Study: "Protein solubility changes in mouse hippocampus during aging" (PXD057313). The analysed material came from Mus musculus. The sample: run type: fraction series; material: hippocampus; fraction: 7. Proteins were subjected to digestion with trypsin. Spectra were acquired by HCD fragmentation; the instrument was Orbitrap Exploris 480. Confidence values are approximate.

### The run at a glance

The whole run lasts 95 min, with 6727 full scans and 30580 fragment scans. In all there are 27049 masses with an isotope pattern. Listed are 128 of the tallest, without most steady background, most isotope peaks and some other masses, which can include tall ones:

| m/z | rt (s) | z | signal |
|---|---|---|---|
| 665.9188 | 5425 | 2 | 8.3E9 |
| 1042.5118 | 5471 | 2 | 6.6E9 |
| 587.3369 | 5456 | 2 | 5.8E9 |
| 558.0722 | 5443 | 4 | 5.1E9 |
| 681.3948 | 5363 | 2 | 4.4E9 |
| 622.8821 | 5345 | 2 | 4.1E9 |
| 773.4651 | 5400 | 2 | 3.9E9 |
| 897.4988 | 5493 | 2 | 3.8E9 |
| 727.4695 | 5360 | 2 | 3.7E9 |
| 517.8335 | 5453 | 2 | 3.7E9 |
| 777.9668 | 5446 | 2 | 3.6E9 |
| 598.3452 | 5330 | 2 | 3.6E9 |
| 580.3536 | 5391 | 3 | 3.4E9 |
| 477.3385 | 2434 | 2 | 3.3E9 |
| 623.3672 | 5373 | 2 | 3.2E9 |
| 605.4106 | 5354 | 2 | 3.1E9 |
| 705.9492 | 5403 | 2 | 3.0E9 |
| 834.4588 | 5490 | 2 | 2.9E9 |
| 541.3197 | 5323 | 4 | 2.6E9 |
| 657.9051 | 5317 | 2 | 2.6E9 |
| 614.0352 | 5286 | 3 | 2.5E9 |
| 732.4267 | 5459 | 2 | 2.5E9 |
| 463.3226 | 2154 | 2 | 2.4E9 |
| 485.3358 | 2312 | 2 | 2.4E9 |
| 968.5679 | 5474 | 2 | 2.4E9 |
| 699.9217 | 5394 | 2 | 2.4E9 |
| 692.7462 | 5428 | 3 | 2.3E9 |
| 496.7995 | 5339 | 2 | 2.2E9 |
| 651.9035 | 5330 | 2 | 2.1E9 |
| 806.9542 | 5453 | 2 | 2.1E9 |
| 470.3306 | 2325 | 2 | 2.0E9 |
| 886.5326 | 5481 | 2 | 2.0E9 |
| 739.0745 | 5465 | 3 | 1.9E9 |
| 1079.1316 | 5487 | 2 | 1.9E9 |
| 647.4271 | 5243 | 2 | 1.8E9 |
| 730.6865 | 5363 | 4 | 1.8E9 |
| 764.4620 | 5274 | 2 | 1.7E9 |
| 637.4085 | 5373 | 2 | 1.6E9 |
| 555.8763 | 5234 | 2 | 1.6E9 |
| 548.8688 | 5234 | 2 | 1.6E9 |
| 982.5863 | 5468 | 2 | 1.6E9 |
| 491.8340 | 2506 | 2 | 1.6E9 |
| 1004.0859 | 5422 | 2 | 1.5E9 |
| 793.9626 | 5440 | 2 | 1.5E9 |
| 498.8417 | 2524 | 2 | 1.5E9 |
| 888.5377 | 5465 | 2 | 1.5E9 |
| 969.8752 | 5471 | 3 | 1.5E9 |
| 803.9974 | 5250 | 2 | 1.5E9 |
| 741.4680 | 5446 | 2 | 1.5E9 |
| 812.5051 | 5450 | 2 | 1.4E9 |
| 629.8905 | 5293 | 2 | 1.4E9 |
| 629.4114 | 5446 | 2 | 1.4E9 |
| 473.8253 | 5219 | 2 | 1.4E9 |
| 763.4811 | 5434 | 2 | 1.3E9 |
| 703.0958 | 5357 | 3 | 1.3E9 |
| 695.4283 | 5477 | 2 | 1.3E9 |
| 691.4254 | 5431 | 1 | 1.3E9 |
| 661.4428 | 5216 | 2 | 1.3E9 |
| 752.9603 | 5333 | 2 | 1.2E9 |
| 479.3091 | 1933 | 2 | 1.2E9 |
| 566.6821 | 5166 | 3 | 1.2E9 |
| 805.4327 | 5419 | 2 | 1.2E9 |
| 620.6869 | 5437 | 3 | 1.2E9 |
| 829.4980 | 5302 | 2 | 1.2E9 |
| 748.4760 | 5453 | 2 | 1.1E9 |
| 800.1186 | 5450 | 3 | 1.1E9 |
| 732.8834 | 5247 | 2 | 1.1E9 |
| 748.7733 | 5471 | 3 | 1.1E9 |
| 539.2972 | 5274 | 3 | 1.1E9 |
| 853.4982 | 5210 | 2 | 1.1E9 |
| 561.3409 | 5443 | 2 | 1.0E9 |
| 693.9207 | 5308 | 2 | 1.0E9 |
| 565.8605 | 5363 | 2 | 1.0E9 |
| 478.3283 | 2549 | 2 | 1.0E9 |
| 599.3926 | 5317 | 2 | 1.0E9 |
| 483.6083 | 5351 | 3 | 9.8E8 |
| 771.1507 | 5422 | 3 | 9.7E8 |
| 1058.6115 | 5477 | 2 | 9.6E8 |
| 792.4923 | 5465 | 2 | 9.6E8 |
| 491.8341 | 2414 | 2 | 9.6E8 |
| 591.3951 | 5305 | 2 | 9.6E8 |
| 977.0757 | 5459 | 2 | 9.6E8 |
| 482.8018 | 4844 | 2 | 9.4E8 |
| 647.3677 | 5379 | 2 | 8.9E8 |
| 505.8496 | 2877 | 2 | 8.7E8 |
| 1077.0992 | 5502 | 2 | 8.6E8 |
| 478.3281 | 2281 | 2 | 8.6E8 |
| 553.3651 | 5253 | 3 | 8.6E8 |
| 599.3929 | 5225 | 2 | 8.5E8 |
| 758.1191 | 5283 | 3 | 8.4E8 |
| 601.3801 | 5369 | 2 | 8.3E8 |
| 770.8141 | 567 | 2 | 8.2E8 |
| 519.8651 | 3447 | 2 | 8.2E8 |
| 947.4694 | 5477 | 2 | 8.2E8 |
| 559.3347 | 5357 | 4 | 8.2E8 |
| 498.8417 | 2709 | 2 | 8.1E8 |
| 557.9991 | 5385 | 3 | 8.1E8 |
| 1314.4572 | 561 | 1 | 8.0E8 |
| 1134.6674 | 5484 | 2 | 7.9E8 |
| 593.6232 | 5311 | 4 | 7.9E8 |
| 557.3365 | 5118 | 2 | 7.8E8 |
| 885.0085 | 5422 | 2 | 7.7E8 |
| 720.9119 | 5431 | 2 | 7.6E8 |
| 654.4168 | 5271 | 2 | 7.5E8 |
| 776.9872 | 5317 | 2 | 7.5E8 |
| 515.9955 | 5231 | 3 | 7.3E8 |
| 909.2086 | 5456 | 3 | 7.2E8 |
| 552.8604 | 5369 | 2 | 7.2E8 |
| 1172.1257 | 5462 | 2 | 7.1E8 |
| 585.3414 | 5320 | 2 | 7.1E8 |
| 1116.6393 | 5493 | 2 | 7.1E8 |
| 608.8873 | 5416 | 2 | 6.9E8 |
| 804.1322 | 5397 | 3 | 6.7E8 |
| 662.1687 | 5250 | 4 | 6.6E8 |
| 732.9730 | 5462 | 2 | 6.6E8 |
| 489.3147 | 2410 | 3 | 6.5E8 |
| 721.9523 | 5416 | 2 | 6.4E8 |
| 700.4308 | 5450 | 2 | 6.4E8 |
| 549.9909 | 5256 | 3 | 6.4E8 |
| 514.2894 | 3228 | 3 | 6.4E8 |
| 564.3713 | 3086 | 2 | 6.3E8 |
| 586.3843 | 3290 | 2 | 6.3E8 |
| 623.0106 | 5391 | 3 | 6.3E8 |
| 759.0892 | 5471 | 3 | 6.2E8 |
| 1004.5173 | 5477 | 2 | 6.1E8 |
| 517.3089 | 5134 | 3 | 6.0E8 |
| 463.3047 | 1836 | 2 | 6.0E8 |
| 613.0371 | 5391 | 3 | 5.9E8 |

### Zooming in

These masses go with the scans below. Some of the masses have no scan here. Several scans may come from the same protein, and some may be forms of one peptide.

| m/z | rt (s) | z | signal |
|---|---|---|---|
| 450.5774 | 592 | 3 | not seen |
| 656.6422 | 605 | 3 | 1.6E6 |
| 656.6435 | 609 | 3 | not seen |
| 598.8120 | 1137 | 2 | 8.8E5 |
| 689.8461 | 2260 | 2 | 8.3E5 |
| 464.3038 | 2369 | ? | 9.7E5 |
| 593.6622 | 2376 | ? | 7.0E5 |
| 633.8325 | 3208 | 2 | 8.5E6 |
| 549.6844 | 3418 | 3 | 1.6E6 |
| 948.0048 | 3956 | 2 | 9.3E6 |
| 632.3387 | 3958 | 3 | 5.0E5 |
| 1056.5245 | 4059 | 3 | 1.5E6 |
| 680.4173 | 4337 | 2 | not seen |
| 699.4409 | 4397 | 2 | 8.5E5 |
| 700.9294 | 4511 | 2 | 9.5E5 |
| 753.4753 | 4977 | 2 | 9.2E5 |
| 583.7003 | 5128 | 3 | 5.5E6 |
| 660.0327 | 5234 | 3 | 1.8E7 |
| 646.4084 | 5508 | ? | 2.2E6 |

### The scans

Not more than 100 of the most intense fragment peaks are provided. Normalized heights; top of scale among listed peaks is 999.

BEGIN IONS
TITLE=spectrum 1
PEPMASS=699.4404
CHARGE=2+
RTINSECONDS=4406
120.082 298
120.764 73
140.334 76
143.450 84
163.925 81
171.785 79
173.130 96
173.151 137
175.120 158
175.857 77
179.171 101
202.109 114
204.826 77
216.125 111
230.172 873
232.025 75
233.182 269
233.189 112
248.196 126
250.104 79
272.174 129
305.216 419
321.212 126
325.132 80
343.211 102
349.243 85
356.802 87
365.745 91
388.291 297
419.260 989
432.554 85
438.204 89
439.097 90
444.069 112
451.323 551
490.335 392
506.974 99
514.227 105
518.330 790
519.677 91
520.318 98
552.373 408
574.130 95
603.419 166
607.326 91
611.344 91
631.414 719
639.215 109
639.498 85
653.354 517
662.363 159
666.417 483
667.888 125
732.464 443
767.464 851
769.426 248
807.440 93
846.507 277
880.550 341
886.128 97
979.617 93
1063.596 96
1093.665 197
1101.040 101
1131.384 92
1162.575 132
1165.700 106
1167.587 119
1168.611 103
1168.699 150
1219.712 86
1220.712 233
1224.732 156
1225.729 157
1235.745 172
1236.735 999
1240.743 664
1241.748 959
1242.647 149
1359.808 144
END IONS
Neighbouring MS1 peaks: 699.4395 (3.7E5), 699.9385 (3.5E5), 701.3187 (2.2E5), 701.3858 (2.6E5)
Identified fragments: 451.323 (y1 +K(tmtpro)), 552.373 (y2 +T), 666.417 (y3 +N), 767.464 (y4 +T), 880.550 (y5 +L), 979.617 (y6 +V), 419.260 (b1 +(tmtpro)-N), 518.330 (b2 +V), 631.414 (b3 +L), 732.464 (b4 +T), 846.507 (b5 +N), 490.335 (a2), 603.419 (a3), 305.216 (intact tag)
What it could be:
1. (tmtpro)-NVLTNTK(tmtpro) - almost certain

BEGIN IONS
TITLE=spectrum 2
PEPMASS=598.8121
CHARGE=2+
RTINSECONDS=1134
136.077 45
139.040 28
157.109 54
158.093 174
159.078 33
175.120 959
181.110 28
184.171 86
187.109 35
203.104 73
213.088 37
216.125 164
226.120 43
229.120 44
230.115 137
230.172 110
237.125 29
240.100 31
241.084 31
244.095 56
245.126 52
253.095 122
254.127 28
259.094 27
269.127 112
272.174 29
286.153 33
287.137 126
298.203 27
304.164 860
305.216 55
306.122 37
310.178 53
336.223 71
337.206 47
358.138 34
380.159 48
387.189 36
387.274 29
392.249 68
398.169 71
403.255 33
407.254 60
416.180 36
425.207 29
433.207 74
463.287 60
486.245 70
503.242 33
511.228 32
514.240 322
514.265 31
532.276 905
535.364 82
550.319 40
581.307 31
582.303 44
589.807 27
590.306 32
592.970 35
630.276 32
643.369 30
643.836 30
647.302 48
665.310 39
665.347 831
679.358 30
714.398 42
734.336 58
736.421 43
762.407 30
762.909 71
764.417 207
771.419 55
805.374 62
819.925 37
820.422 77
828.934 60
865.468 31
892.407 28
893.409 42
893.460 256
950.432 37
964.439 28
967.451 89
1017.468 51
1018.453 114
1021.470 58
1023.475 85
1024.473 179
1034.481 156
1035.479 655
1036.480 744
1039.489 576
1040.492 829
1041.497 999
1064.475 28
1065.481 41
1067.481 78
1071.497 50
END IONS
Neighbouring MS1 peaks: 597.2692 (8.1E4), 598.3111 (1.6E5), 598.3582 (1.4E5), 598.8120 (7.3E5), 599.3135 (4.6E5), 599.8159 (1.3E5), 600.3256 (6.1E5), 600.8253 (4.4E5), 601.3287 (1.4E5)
Identified fragments: 175.120 (y1 +R), 304.164 (y2 +E), 433.207 (y3 +E), 532.276 (y4 +V), 647.302 (y5 +D), 734.336 (y6 +S), 805.374 (y7 +A), 392.249 (b1 +(tmtpro)-S), 463.287 (b2 +A), 550.319 (b3 +S), 665.347 (b4 +D), 764.417 (b5 +V), 893.460 (b6 +E), 157.109 (y1-H2O), 158.093 (y1-NH3), 286.153 (y2-H2O), 287.137 (y2-NH3), 416.180 (y3-NH3), 514.265 (y4-H2O), 630.276 (y5-NH3), 736.421 (a5), 865.468 (a6), 589.807 (precursor-H2O 2+), 305.216 (intact tag), 590.306 (precursor-H2O 2+ isotope)
What it could be:
1. (tmtpro)-SASDVEER - almost certain

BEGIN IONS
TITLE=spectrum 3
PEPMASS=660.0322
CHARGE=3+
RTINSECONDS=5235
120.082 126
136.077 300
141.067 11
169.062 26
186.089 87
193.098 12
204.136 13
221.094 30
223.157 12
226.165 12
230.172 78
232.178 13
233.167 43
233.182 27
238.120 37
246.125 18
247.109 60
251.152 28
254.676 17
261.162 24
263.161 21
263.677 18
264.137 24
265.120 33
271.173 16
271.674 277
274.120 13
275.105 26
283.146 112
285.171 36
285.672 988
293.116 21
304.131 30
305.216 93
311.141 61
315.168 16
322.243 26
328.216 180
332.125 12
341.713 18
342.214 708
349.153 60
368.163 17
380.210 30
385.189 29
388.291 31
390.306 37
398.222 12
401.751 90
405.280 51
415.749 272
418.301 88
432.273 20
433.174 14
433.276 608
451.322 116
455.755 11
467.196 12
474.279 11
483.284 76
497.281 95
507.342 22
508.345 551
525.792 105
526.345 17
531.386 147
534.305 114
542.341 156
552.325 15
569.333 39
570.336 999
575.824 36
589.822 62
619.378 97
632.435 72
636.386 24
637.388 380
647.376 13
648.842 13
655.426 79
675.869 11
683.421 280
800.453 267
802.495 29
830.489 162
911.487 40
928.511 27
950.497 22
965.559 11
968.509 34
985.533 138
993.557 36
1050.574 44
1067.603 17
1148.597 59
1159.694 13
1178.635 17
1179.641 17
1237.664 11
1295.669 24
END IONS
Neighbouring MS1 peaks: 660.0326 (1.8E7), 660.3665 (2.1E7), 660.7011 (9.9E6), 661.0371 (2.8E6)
Identified fragments: 451.322 (y1 +K(tmtpro)), 226.165 (y1 2+), 508.345 (y2 +G), 254.676 (y2 2+), 637.388 (y3 +E), 800.453 (y4 +Y), 928.511 (y5 +Q), 985.533 (y6 +G), 1148.597 (y7 +Y), 1295.669 (y8 +F), 433.276 (b1 +(tmtpro)-Q), 570.336 (b2 +H), 285.672 (b2 2+), 683.421 (b3 +L), 342.214 (b3 2+), 830.489 (b4 +F), 415.749 (b4 2+), 993.557 (b5 +Y), 497.281 (b5 2+), 1050.574 (b6 +G), 525.792 (b6 2+), 1178.635 (b7 +Q), 589.822 (b7 2+), 619.378 (y3-H2O), 911.487 (y5-NH3), 455.755 (y5-H2O 2+), 968.509 (y6-NH3), 552.325 (b2-H2O), 405.280 (a1), 542.341 (a2), 655.426 (a3), 802.495 (a4), 965.559 (a5), 186.089 (internal GQ), 193.098 (internal YG-CO), 221.094 (internal YG), 223.157 (internal HL-CO), 233.167 (internal LF-CO), 251.152 (internal HL), 261.162 (internal LF), 265.120 (internal YE-CO), 275.105 (internal YE-H2O), 283.146 (internal FY-CO), 293.116 (internal YE), 311.141 (internal FY), 349.153 (internal YGQ), 368.163 (internal FYG), 398.222 (internal HLF), 120.082 (imm. F), 136.077 (imm. Y), 305.216 (intact tag), 1179.641 (b7 isotope)
What it could be:
1. (tmtpro)-QHLFYGQYEGK(tmtpro) - almost certain

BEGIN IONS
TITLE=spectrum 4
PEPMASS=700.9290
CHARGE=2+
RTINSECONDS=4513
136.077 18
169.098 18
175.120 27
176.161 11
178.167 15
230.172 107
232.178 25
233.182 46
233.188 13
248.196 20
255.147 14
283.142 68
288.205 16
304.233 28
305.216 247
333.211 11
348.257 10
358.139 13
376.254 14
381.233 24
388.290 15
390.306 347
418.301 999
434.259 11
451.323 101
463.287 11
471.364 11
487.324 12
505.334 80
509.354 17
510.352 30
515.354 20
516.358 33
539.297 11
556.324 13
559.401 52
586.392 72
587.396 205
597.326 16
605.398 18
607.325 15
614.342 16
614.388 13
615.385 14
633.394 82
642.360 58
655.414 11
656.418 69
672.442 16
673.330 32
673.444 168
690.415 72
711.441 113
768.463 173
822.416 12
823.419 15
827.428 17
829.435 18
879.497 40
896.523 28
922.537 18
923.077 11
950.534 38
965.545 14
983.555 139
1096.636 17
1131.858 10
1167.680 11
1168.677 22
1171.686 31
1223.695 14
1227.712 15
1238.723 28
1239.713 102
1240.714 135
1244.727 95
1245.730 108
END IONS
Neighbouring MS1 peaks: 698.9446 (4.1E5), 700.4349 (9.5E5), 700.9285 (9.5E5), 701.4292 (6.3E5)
Identified fragments: 451.323 (y1 +K(tmtpro)), 614.388 (y2 +Y), 711.441 (y3 +P), 768.463 (y4 +G), 896.523 (y5 +Q), 983.555 (y6 +S), 418.301 (b1 +(tmtpro)-I), 505.334 (b2 +S), 633.394 (b3 +Q), 690.415 (b4 +G), 950.534 (b6 +PY), 879.497 (y5-NH3), 965.545 (y6-H2O), 487.324 (b2-H2O), 615.385 (b3-H2O), 390.306 (a1), 605.398 (a3), 922.537 (a6), 283.142 (internal QGP), 136.077 (imm. Y), 305.216 (intact tag)
What it could be:
1. (tmtpro)-ISQGPYK(tmtpro) - almost certain

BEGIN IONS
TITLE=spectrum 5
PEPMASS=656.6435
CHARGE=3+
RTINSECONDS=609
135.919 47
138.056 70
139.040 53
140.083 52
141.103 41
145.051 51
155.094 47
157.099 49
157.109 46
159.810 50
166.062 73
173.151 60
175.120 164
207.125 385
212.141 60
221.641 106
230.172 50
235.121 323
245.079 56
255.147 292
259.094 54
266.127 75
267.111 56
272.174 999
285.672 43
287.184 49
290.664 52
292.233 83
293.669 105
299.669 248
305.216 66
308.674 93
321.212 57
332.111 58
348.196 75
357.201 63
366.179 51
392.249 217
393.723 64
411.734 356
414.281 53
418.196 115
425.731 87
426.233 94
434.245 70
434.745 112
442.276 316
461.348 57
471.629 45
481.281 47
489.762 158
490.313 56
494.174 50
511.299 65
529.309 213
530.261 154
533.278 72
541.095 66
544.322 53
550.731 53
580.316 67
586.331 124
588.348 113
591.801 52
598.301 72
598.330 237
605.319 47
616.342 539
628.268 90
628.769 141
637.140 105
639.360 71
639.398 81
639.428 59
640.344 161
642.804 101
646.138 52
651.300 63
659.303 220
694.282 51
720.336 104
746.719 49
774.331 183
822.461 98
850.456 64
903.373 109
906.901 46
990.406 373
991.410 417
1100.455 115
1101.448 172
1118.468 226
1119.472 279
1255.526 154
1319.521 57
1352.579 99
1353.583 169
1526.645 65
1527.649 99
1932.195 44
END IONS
Identified fragments: 175.120 (y1 +R), 272.174 (y2 +P), 530.261 (y4 +EE), 659.303 (y5 +E), 774.331 (y6 +D), 903.373 (y7 +E), 990.406 (y8 +S), 1118.468 (y9 +Q), 1255.526 (y10 +H), 628.268 (y10 2+), 1352.579 (y11 +P), 1526.645 (y13 +SS), 442.276 (b1 +(tmtpro)-H), 221.641 (b1 2+), 529.309 (b2 +S), 616.342 (b3 +S), 308.674 (b3 2+), 357.201 (b4 2+ +P), 850.456 (b5 +H), 425.731 (b5 2+), 489.762 (b6 2+ +Q), 533.278 (b7 2+ +S), 157.109 (y1-H2O), 255.147 (y2-NH3), 1100.455 (y9-H2O), 1101.448 (y9-NH3), 550.731 (y9-H2O 2+), 511.299 (b2-H2O), 598.330 (b3-H2O), 299.669 (b3-H2O 2+), 348.196 (b4-H2O 2+), 414.281 (a1), 588.348 (a3), 822.461 (a5), 207.125 (internal PH-CO), 235.121 (internal PH), 245.079 (internal ED), 259.094 (internal EE), 266.127 (internal HQ), 332.111 (internal SED), 694.282 (internal PHQSED), 305.216 (intact tag), 426.233 (b5 2+ isotope), 991.410 (y8 isotope), 1119.472 (y9 isotope), 1527.649 (y13 isotope)
What it could be:
1. (tmtpro)-HSSPHQSEDEEEPR - almost certain

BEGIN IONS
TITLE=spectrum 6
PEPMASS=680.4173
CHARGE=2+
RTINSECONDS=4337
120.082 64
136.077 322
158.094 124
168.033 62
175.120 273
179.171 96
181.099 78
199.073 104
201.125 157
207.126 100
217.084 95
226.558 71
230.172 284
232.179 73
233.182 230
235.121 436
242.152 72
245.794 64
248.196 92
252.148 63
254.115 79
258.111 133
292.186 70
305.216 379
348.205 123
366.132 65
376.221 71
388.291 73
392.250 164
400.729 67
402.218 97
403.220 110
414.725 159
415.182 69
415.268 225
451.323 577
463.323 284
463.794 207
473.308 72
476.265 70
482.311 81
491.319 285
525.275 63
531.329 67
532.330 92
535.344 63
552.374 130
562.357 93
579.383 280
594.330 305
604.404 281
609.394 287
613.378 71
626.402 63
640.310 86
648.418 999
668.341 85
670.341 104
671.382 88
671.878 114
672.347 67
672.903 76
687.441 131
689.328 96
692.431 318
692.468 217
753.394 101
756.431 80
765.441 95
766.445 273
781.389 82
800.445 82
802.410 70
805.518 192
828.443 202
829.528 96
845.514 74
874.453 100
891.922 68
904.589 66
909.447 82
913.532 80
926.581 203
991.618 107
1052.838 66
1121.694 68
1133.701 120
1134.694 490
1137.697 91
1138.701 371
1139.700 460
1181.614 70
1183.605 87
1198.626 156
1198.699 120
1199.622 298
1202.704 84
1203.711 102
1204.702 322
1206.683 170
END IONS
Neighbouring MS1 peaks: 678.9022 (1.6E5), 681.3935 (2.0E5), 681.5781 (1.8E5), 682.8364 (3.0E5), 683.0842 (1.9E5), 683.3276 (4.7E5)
Identified fragments: 451.323 (y1 +K(tmtpro)), 552.374 (y2 +T), 609.394 (y3 +G), 756.431 (y4 +M(ox)), 392.250 (b1 +(tmtpro)-S), 491.319 (b2 +V), 604.404 (b3 +L), 535.344 (y2-NH3), 692.431 (y4-CH4SO), 805.518 (y5-CH4SO), 904.589 (y6-CH4SO), 473.308 (b2-H2O), 687.441 (b4-CH4SO), 845.514 (b6-CH4SO), 463.323 (a2), 648.418 (precursor-CH4SO 2+), 305.216 (intact tag)
What it could be:
1. (tmtpro)-SVLM(ox)GTK(tmtpro) - more likely than not

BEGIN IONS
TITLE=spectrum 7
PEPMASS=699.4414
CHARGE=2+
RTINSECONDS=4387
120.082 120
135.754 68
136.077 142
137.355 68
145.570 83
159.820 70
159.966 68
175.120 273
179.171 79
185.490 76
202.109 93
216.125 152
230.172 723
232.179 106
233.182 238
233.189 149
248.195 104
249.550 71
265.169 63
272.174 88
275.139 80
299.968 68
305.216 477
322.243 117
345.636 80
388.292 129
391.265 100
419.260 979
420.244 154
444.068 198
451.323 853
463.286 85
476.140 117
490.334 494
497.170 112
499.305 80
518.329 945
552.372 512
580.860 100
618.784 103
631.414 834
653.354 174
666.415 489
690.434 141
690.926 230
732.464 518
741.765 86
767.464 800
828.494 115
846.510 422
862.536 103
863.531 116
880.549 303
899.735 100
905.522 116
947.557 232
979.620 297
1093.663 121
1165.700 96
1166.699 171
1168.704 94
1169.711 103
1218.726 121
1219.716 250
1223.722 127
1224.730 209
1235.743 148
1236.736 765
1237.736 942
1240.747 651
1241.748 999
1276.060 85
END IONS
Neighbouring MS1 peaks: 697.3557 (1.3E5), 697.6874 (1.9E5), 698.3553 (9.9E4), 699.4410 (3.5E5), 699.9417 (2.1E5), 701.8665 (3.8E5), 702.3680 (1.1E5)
The same precursor as scan 1 and at about the same time. Shared peaks include that scan's b4, b5, y1, y2, y3, y4, y5 and y6.
Identified fragments: 451.323 (y1 +K(tmtpro)), 552.372 (y2 +T), 666.415 (y3 +N), 767.464 (y4 +T), 880.549 (y5 +L), 979.620 (y6 +V), 419.260 (b1 +(tmtpro)-N), 518.329 (b2 +V), 631.414 (b3 +L), 732.464 (b4 +T), 846.510 (b5 +N), 947.557 (b6 +T), 862.536 (y5-H2O), 828.494 (b5-H2O), 391.265 (a1), 490.334 (a2), 690.434 (precursor-H2O 2+), 690.926 (precursor-NH3 2+), 305.216 (intact tag)
What it could be:
1. (tmtpro)-NVLTNTK(tmtpro) - almost certain

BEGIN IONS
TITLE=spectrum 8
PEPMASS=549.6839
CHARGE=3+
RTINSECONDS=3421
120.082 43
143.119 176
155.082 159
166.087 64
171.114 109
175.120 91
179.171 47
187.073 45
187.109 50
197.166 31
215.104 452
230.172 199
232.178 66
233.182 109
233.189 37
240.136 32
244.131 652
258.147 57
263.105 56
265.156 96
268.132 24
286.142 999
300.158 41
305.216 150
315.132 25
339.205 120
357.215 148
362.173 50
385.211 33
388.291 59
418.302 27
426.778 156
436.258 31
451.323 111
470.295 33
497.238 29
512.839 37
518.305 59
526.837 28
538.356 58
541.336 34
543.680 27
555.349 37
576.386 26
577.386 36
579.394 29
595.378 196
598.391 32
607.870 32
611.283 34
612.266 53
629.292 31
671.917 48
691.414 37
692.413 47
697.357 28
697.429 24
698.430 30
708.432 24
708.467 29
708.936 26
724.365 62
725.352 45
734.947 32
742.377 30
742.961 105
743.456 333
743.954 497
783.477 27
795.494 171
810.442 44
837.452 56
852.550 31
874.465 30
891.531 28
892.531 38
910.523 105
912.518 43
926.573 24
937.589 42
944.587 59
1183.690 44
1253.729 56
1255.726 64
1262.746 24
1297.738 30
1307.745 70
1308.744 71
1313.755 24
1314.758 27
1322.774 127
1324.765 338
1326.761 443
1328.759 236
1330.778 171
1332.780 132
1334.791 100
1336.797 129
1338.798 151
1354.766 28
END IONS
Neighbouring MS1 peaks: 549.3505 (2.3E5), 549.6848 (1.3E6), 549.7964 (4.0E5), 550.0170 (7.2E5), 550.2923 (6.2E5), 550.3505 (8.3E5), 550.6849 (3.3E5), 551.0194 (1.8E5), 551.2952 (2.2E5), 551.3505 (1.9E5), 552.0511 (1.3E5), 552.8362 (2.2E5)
Identified fragments: 451.323 (y1 +K(tmtpro)), 538.356 (y2 +S), 595.378 (y3 +G), 708.467 (y4 +I), 795.494 (y5 +S), 910.523 (y6 +D), 852.550 (b2 +(tmtpro)-K(tmtpro)D), 426.778 (b2 2+), 470.295 (b3 2+ +S), 526.837 (b4 2+ +I), 555.349 (b5 2+ +G), 543.680 (precursor-H2O 3+), 305.216 (intact tag)
What it could be:
1. (tmtpro)-K(tmtpro)DSIGSK(tmtpro) - highly likely

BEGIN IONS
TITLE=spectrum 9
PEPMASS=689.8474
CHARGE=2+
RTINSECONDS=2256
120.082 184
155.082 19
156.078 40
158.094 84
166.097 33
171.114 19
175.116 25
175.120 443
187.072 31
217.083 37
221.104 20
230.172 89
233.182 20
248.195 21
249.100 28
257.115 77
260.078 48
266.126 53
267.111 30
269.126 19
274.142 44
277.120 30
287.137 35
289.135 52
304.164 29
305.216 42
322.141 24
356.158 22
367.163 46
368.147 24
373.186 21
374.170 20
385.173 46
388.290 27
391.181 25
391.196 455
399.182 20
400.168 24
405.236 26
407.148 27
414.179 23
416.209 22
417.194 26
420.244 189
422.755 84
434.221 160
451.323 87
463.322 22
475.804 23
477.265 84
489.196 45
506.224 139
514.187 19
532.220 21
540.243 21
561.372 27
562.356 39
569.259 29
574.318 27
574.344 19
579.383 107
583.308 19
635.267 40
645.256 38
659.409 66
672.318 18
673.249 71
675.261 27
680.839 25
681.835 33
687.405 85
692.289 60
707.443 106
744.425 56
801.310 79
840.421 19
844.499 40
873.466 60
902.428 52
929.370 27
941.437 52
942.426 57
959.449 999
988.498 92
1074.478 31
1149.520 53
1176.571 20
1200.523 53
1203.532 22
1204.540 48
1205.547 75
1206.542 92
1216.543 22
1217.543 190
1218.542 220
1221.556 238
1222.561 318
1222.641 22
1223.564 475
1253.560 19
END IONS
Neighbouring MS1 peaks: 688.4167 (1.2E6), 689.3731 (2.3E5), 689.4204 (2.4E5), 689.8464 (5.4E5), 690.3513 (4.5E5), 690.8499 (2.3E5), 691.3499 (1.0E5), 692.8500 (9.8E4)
Identified fragments: 175.120 (y1 +R), 304.164 (y2 +E), 391.196 (y3 +S), 506.224 (y4 +D), 635.267 (y5 +E), 692.289 (y6 +G), 902.428 (y8 +PL), 959.449 (y9 +G), 420.244 (b1 +(tmtpro)-D), 477.265 (b2 +G), 574.318 (b3 +P), 687.405 (b4 +L), 744.425 (b5 +G), 873.466 (b6 +E), 988.498 (b7 +D), 158.094 (y1-NH3), 287.137 (y2-NH3), 373.186 (y3-H2O), 374.170 (y3-NH3), 489.196 (y4-NH3), 675.261 (y6-NH3), 941.437 (y9-H2O), 942.426 (y9-NH3), 659.409 (a4), 680.839 (precursor-H2O 2+), 155.082 (internal GP), 171.114 (internal LG), 187.072 (internal GE), 217.083 (internal SE), 305.216 (intact tag)
What it could be:
1. (tmtpro)-DGPLGEDSER - almost certain

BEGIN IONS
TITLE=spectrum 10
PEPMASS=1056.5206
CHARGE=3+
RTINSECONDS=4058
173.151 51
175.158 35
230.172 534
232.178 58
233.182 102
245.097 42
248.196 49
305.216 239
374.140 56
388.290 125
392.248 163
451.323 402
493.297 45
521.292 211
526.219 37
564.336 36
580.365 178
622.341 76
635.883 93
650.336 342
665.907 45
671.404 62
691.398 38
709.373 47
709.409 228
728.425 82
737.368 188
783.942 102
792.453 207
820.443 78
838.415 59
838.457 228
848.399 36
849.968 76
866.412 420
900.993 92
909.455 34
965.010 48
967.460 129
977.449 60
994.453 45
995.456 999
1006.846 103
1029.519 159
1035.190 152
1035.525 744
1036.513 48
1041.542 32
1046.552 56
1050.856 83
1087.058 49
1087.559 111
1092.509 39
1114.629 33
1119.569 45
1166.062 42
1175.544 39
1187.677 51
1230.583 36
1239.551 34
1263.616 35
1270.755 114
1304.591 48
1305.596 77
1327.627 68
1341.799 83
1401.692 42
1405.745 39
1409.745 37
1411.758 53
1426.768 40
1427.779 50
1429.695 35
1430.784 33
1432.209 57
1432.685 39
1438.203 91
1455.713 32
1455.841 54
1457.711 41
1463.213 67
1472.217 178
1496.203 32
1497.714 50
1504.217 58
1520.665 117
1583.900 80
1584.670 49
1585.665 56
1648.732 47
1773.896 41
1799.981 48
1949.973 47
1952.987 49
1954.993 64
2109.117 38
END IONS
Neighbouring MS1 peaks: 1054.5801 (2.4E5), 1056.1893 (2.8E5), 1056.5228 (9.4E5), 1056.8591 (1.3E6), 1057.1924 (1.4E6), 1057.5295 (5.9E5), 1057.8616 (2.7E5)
Identified fragments: 451.323 (y1 +K(tmtpro)), 580.365 (y2 +E), 709.409 (y3 +E), 838.457 (y4 +E), 1270.755 (y5 +K(tmtpro)), 635.883 (y5 2+), 1341.799 (y6 +A), 671.404 (y6 2+), 1455.841 (y7 +N), 728.425 (y7 2+), 1583.900 (y8 +Q), 792.453 (y8 2+), 849.968 (y9 2+ +D), 1799.981 (y10 +T), 965.010 (y11 2+ +E), 1087.058 (y13 2+ +PM(ox)), 392.248 (b1 +(tmtpro)-S), 521.292 (b2 +E), 650.336 (b3 +E), 737.368 (b4 +S), 866.412 (b5 +E), 995.456 (b6 +E), 1092.509 (b7 +P), 1239.551 (b8 +M(ox)), 1584.670 (b11 +ETD), 691.398 (y3-H2O), 820.443 (y4-H2O), 783.942 (y8-NH3 2+), 1029.519 (y12-H2O 2+), 2109.117 (y13-CH4SO), 848.399 (b5-H2O), 977.449 (b6-H2O), 1175.544 (b8-CH4SO), 1304.591 (b9-CH4SO), 1520.665 (b11-CH4SO), 1648.732 (b12-CH4SO), 493.297 (a2), 622.341 (a3), 709.373 (a4), 838.415 (a5), 967.460 (a6), 1035.190 (precursor-CH4SO 3+), 1050.856 (precursor-NH3 3+), 245.097 (internal PM(ox)), 374.140 (internal EPM(ox)), 305.216 (intact tag), 1087.559 (y13 2+ isotope), 1585.665 (b11 isotope)
What it could be:
1. (tmtpro)-SEESEEPM(ox)ETDQNAK(tmtpro)EEEK(tmtpro) - almost certain

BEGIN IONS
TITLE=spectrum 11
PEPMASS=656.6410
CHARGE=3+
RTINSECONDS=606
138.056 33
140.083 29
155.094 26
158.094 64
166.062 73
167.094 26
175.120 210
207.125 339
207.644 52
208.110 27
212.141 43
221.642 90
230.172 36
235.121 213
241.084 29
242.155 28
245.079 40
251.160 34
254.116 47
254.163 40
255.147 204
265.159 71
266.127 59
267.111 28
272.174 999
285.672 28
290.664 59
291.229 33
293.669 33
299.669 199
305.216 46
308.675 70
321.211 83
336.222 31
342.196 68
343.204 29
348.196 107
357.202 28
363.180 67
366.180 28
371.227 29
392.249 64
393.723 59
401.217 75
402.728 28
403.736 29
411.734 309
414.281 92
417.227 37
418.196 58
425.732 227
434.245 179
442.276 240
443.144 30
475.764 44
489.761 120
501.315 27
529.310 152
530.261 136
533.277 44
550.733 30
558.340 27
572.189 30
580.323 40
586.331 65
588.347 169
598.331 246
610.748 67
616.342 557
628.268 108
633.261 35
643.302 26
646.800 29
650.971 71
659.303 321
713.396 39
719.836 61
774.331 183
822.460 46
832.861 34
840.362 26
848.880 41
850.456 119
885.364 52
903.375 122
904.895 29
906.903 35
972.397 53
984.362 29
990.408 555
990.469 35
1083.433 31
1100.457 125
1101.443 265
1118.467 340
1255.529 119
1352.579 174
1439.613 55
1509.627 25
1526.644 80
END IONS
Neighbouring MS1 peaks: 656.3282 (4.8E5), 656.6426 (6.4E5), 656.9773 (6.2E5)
Same precursor as scan 5 and at about the same time. Recurring here: scan 5's y6, y7, y8, y9, y10, y10 2+, y11 and y13.
Identified fragments: 175.120 (y1 +R), 272.174 (y2 +P), 401.217 (y3 +E), 530.261 (y4 +E), 659.303 (y5 +E), 774.331 (y6 +D), 903.375 (y7 +E), 990.408 (y8 +S), 1118.467 (y9 +Q), 1255.529 (y10 +H), 628.268 (y10 2+), 1352.579 (y11 +P), 1439.613 (y12 +S), 1526.644 (y13 +S), 442.276 (b1 +(tmtpro)-H), 221.642 (b1 2+), 529.310 (b2 +S), 265.159 (b2 2+), 616.342 (b3 +S), 308.675 (b3 2+), 713.396 (b4 +P), 357.202 (b4 2+), 850.456 (b5 +H), 425.732 (b5 2+), 489.761 (b6 2+ +Q), 533.277 (b7 2+ +S), 719.836 (b10 2+ +EDE), 848.880 (b12 2+ +EE), 158.094 (y1-NH3), 254.163 (y2-H2O), 255.147 (y2-NH3), 885.364 (y7-H2O), 972.397 (y8-H2O), 1100.457 (y9-H2O), 1101.443 (y9-NH3), 550.733 (y9-H2O 2+), 1509.627 (y13-NH3), 598.331 (b3-H2O), 299.669 (b3-H2O 2+), 348.196 (b4-H2O 2+), 646.800 (b9-NH3 2+), 840.362 (b12-NH3 2+), 414.281 (a1), 501.315 (a2), 588.347 (a3), 822.460 (a5), 650.971 (precursor-NH3 3+), 207.125 (internal PH-CO), 235.121 (internal PH), 245.079 (internal ED), 266.127 (internal HQ), 363.180 (internal PHQ), 305.216 (intact tag)
What it could be:
1. (tmtpro)-HSSPHQSEDEEEPR - almost certain

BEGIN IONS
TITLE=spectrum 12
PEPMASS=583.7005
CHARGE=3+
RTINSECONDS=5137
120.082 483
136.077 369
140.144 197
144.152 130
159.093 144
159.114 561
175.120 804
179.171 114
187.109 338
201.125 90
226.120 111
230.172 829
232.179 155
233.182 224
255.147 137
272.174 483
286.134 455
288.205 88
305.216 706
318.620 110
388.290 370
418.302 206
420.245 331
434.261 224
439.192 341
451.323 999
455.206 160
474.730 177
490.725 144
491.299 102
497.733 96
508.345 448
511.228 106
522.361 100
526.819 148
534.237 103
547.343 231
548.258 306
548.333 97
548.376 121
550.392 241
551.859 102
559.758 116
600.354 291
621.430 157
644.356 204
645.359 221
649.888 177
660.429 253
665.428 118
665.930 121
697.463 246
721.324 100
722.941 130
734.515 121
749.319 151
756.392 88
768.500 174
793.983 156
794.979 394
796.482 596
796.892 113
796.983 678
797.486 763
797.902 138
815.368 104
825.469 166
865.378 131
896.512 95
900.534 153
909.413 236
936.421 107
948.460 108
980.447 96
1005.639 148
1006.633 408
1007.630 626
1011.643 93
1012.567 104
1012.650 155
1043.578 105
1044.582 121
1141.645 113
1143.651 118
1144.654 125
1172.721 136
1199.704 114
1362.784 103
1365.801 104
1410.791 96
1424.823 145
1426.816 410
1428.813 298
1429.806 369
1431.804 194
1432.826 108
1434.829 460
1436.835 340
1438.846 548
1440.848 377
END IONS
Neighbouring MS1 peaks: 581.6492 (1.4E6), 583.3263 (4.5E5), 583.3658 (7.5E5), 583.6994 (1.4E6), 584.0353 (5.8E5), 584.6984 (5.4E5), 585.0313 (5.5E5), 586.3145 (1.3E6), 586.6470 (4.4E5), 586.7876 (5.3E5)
Identified fragments: 451.323 (y1 +K(tmtpro)), 550.392 (y2 +V), 697.463 (y3 +F), 768.500 (y4 +A), 665.428 (y6 2+ +K(tmtpro)E), 420.245 (b1 +(tmtpro)-D), 491.299 (b3 2+ +K(tmtpro)E), 526.819 (b4 2+ +A), 1199.704 (b5 +F), 600.354 (b5 2+), 649.888 (b6 2+ +V), 120.082 (imm. F), 305.216 (intact tag), 665.930 (y6 2+ isotope)
What it could be:
1. (tmtpro)-DK(tmtpro)EAFVK(tmtpro) - highly likely

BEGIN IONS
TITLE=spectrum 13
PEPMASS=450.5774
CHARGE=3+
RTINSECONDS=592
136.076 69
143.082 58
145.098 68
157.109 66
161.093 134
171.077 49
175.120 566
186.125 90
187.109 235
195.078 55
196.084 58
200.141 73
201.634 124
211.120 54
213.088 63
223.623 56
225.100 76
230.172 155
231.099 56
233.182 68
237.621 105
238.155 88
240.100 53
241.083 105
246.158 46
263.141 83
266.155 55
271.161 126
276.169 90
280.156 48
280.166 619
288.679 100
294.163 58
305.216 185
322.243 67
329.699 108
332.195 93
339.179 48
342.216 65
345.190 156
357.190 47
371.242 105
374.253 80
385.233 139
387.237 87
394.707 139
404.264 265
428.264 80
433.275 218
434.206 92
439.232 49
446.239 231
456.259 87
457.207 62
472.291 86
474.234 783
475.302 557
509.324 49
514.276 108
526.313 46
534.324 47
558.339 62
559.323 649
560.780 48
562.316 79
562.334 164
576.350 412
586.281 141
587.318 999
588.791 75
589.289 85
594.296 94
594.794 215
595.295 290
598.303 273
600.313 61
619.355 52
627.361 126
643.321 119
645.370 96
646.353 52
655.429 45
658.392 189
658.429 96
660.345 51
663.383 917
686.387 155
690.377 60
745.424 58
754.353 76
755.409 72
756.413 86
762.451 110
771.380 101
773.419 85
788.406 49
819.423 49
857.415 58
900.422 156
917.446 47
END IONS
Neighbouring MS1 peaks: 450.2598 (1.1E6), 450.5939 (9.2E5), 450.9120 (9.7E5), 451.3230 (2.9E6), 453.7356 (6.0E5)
Identified fragments: 175.120 (y1 +R), 201.634 (y3 2+ +AR), 266.155 (y4 2+ +E), 660.345 (y5 +E), 788.406 (y6 +Q), 394.707 (y6 2+), 917.446 (y7 +E), 433.275 (b1 +(tmtpro)-Q), 562.316 (b2 +E), 690.377 (b3 +Q), 819.423 (b4 +E), 157.109 (y1-H2O), 385.233 (y3-NH3), 514.276 (y4-NH3), 643.321 (y5-NH3), 771.380 (y6-NH3), 900.422 (y7-NH3), 534.324 (a2), 305.216 (intact tag)
What it could be:
1. (tmtpro)-QEQEEARR - highly likely

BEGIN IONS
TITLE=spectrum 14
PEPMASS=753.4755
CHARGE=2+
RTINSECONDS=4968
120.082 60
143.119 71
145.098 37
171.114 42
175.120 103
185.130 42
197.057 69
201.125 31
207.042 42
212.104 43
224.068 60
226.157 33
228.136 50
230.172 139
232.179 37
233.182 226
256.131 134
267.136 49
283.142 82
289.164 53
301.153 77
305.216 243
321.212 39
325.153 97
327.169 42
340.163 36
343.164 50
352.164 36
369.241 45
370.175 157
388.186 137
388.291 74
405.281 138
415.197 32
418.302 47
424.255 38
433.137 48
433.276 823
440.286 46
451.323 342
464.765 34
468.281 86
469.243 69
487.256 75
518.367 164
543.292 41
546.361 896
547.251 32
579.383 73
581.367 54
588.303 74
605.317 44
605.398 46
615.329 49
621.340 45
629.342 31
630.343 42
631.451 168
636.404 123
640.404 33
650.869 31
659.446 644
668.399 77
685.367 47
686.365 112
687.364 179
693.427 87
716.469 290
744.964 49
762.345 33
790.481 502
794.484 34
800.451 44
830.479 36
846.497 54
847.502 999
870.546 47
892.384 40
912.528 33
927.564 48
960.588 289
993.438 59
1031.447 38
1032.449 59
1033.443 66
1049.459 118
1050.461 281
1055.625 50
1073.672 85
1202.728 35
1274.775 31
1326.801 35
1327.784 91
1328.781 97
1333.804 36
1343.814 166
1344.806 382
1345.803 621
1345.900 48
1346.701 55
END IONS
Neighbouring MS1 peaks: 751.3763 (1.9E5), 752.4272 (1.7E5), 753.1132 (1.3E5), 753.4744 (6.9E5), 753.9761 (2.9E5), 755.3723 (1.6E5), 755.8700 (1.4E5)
Identified fragments: 451.323 (y1 +K(tmtpro)), 579.383 (y2 +Q), 636.404 (y3 +G), 693.427 (y4 +G), 790.481 (y5 +P), 847.502 (y6 +G), 424.255 (y6 2+), 960.588 (y7 +I), 1073.672 (y8 +L), 433.276 (b1 +(tmtpro)-Q), 546.361 (b2 +L), 659.446 (b3 +I), 716.469 (b4 +G), 870.546 (b6 +PG), 927.564 (b7 +G), 1055.625 (b8 +Q), 830.479 (y6-NH3), 405.281 (a1), 518.367 (a2), 631.451 (a3), 744.964 (precursor-NH3 2+), 143.119 (internal IG-CO), 171.114 (internal IG), 212.104 (internal GPG), 340.163 (internal PGGQ), 305.216 (intact tag)
What it could be:
1. (tmtpro)-QLIGPGGQK(tmtpro) - almost certain

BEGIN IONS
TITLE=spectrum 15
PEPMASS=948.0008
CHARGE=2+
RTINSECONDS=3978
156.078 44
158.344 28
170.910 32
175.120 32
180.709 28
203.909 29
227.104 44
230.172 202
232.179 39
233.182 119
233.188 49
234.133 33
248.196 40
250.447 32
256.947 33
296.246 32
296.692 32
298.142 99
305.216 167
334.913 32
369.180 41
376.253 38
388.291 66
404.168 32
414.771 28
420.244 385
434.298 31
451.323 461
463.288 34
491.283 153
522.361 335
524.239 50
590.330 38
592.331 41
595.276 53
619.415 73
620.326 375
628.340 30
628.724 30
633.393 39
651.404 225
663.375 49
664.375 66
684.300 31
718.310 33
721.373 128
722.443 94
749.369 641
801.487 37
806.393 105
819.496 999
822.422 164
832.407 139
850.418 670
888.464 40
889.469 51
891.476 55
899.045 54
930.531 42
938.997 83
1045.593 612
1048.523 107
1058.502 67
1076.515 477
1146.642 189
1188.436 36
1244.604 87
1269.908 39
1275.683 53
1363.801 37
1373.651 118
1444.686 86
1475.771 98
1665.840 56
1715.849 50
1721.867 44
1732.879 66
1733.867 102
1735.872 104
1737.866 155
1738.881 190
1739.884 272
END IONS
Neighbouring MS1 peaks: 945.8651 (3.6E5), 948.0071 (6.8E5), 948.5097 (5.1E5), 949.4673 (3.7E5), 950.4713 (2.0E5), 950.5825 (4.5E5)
Identified fragments: 451.323 (y1 +K(tmtpro)), 522.361 (y2 +A), 651.404 (y3 +E), 722.443 (y4 +A), 819.496 (y5 +P), 1045.593 (y7 +PE), 1146.642 (y8 +T), 1275.683 (y9 +E), 1475.771 (y11 +AE), 420.244 (b1 +(tmtpro)-D), 491.283 (b2 +A), 620.326 (b3 +E), 749.369 (b4 +E), 850.418 (b5 +T), 1076.515 (b7 +PE), 1244.604 (b9 +PA), 1373.651 (b10 +E), 1444.686 (b11 +A), 434.298 (y1-NH3), 633.393 (y3-H2O), 801.487 (y5-H2O), 930.531 (y6-H2O), 832.407 (b5-H2O), 1058.502 (b7-H2O), 463.288 (a2), 592.331 (a3), 721.373 (a4), 822.422 (a5), 1048.523 (a7), 938.997 (precursor-H2O 2+), 227.104 (internal PE), 298.142 (internal EPA), 369.180 (internal PAEA), 524.239 (internal PEPAE), 595.276 (internal PEPAEA), 305.216 (intact tag)
What it could be:
1. (tmtpro)-DAEETPEPAEAK(tmtpro) - highly likely

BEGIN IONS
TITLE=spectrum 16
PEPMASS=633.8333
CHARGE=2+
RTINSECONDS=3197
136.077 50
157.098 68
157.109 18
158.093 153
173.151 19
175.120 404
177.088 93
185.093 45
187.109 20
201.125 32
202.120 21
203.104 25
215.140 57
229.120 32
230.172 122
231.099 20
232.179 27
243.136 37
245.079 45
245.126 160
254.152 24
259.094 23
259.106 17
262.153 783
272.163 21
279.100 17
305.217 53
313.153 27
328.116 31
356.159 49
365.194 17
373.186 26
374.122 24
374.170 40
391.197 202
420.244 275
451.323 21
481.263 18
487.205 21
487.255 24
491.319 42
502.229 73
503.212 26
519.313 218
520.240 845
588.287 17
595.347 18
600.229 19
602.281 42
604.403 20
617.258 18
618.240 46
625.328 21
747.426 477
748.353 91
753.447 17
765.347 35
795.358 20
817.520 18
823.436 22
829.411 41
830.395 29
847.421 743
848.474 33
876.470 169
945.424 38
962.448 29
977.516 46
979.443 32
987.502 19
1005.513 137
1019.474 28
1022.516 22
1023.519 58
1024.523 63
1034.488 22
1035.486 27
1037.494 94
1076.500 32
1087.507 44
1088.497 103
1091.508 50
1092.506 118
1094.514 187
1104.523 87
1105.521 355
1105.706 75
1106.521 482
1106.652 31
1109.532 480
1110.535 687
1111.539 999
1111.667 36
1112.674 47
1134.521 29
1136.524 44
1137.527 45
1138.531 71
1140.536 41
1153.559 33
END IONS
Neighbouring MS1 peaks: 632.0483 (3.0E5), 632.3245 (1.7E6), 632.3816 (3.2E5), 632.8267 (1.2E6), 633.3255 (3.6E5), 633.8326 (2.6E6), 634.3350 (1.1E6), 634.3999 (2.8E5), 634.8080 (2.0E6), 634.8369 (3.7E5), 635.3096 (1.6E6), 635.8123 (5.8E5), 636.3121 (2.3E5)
Identified fragments: 175.120 (y1 +R), 262.153 (y2 +S), 391.197 (y3 +E), 520.240 (y4 +E), 748.353 (y6 +LD), 847.421 (y7 +V), 420.244 (b1 +(tmtpro)-D), 519.313 (b2 +V), 747.426 (b4 +LD), 876.470 (b5 +E), 1005.513 (b6 +E), 157.109 (y1-H2O), 158.093 (y1-NH3), 245.126 (y2-NH3), 373.186 (y3-H2O), 374.170 (y3-NH3), 502.229 (y4-H2O), 503.212 (y4-NH3), 617.258 (y5-H2O), 618.240 (y5-NH3), 829.411 (y7-H2O), 830.395 (y7-NH3), 987.502 (b6-H2O), 491.319 (a2), 604.403 (a3), 848.474 (a5), 977.516 (a6), 201.125 (internal LD-CO), 229.120 (internal LD), 231.099 (internal EE-CO), 245.079 (internal DE), 259.094 (internal EE), 374.122 (internal DEE), 487.205 (internal LDEE), 305.217 (intact tag)
What it could be:
1. (tmtpro)-DVLDEESR - almost certain

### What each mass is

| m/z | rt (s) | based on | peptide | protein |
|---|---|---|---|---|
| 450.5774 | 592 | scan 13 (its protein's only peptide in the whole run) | (tmtpro)-QEQEEARR | Cttn (rests on one peptide) |
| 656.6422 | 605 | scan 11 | (tmtpro)-HSSPHQSEDEEEPR | Gys1 |
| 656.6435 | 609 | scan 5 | (tmtpro)-HSSPHQSEDEEEPR | Gys1 |
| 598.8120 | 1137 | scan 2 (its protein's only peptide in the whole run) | (tmtpro)-SASDVEER | Sos1 (rests on one peptide) |
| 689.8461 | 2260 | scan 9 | (tmtpro)-DGPLGEDSER | Gys1 |
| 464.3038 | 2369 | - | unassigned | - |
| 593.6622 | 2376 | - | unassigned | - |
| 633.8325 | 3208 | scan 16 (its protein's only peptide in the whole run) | (tmtpro)-DVLDEESR | Snx16 (rests on one peptide) |
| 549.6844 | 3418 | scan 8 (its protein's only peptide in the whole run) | (tmtpro)-K(tmtpro)DSIGSK(tmtpro) | Taf5 (rests on one peptide) |
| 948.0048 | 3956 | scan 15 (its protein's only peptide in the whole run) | (tmtpro)-DAEETPEPAEAK(tmtpro) | Ppp6r3 (rests on one peptide) |
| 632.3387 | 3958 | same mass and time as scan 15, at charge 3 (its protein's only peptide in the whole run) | (tmtpro)-DAEETPEPAEAK(tmtpro) | Ppp6r3 (rests on one peptide) |
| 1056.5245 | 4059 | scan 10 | (tmtpro)-SEESEEPM(ox)ETDQNAK(tmtpro)EEEK(tmtpro) | Hspa4 |
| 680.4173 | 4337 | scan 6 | (tmtpro)-SVLM(ox)GTK(tmtpro) (uncertain) | Plin4, if the peptide is right |
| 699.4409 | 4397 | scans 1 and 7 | (tmtpro)-NVLTNTK(tmtpro) | Plin4 |
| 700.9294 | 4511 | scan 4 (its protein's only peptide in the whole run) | (tmtpro)-ISQGPYK(tmtpro) | Supt5h (rests on one peptide) |
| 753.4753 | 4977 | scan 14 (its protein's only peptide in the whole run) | (tmtpro)-QLIGPGGQK(tmtpro) | Hyls1 (rests on one peptide) |
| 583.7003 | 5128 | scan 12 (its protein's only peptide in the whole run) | (tmtpro)-DK(tmtpro)EAFVK(tmtpro) | Me3 (rests on one peptide) |
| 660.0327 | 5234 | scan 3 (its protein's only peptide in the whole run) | (tmtpro)-QHLFYGQYEGK(tmtpro) | Ipo9 (rests on one peptide) |
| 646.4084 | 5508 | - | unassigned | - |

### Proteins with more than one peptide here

- Scans 5, 9 and 11: 2 peptides of Glycogen [starch] synthase, muscle (Gys1, Q9Z1E4). These scans cover residues 651-674 of its 738 residues.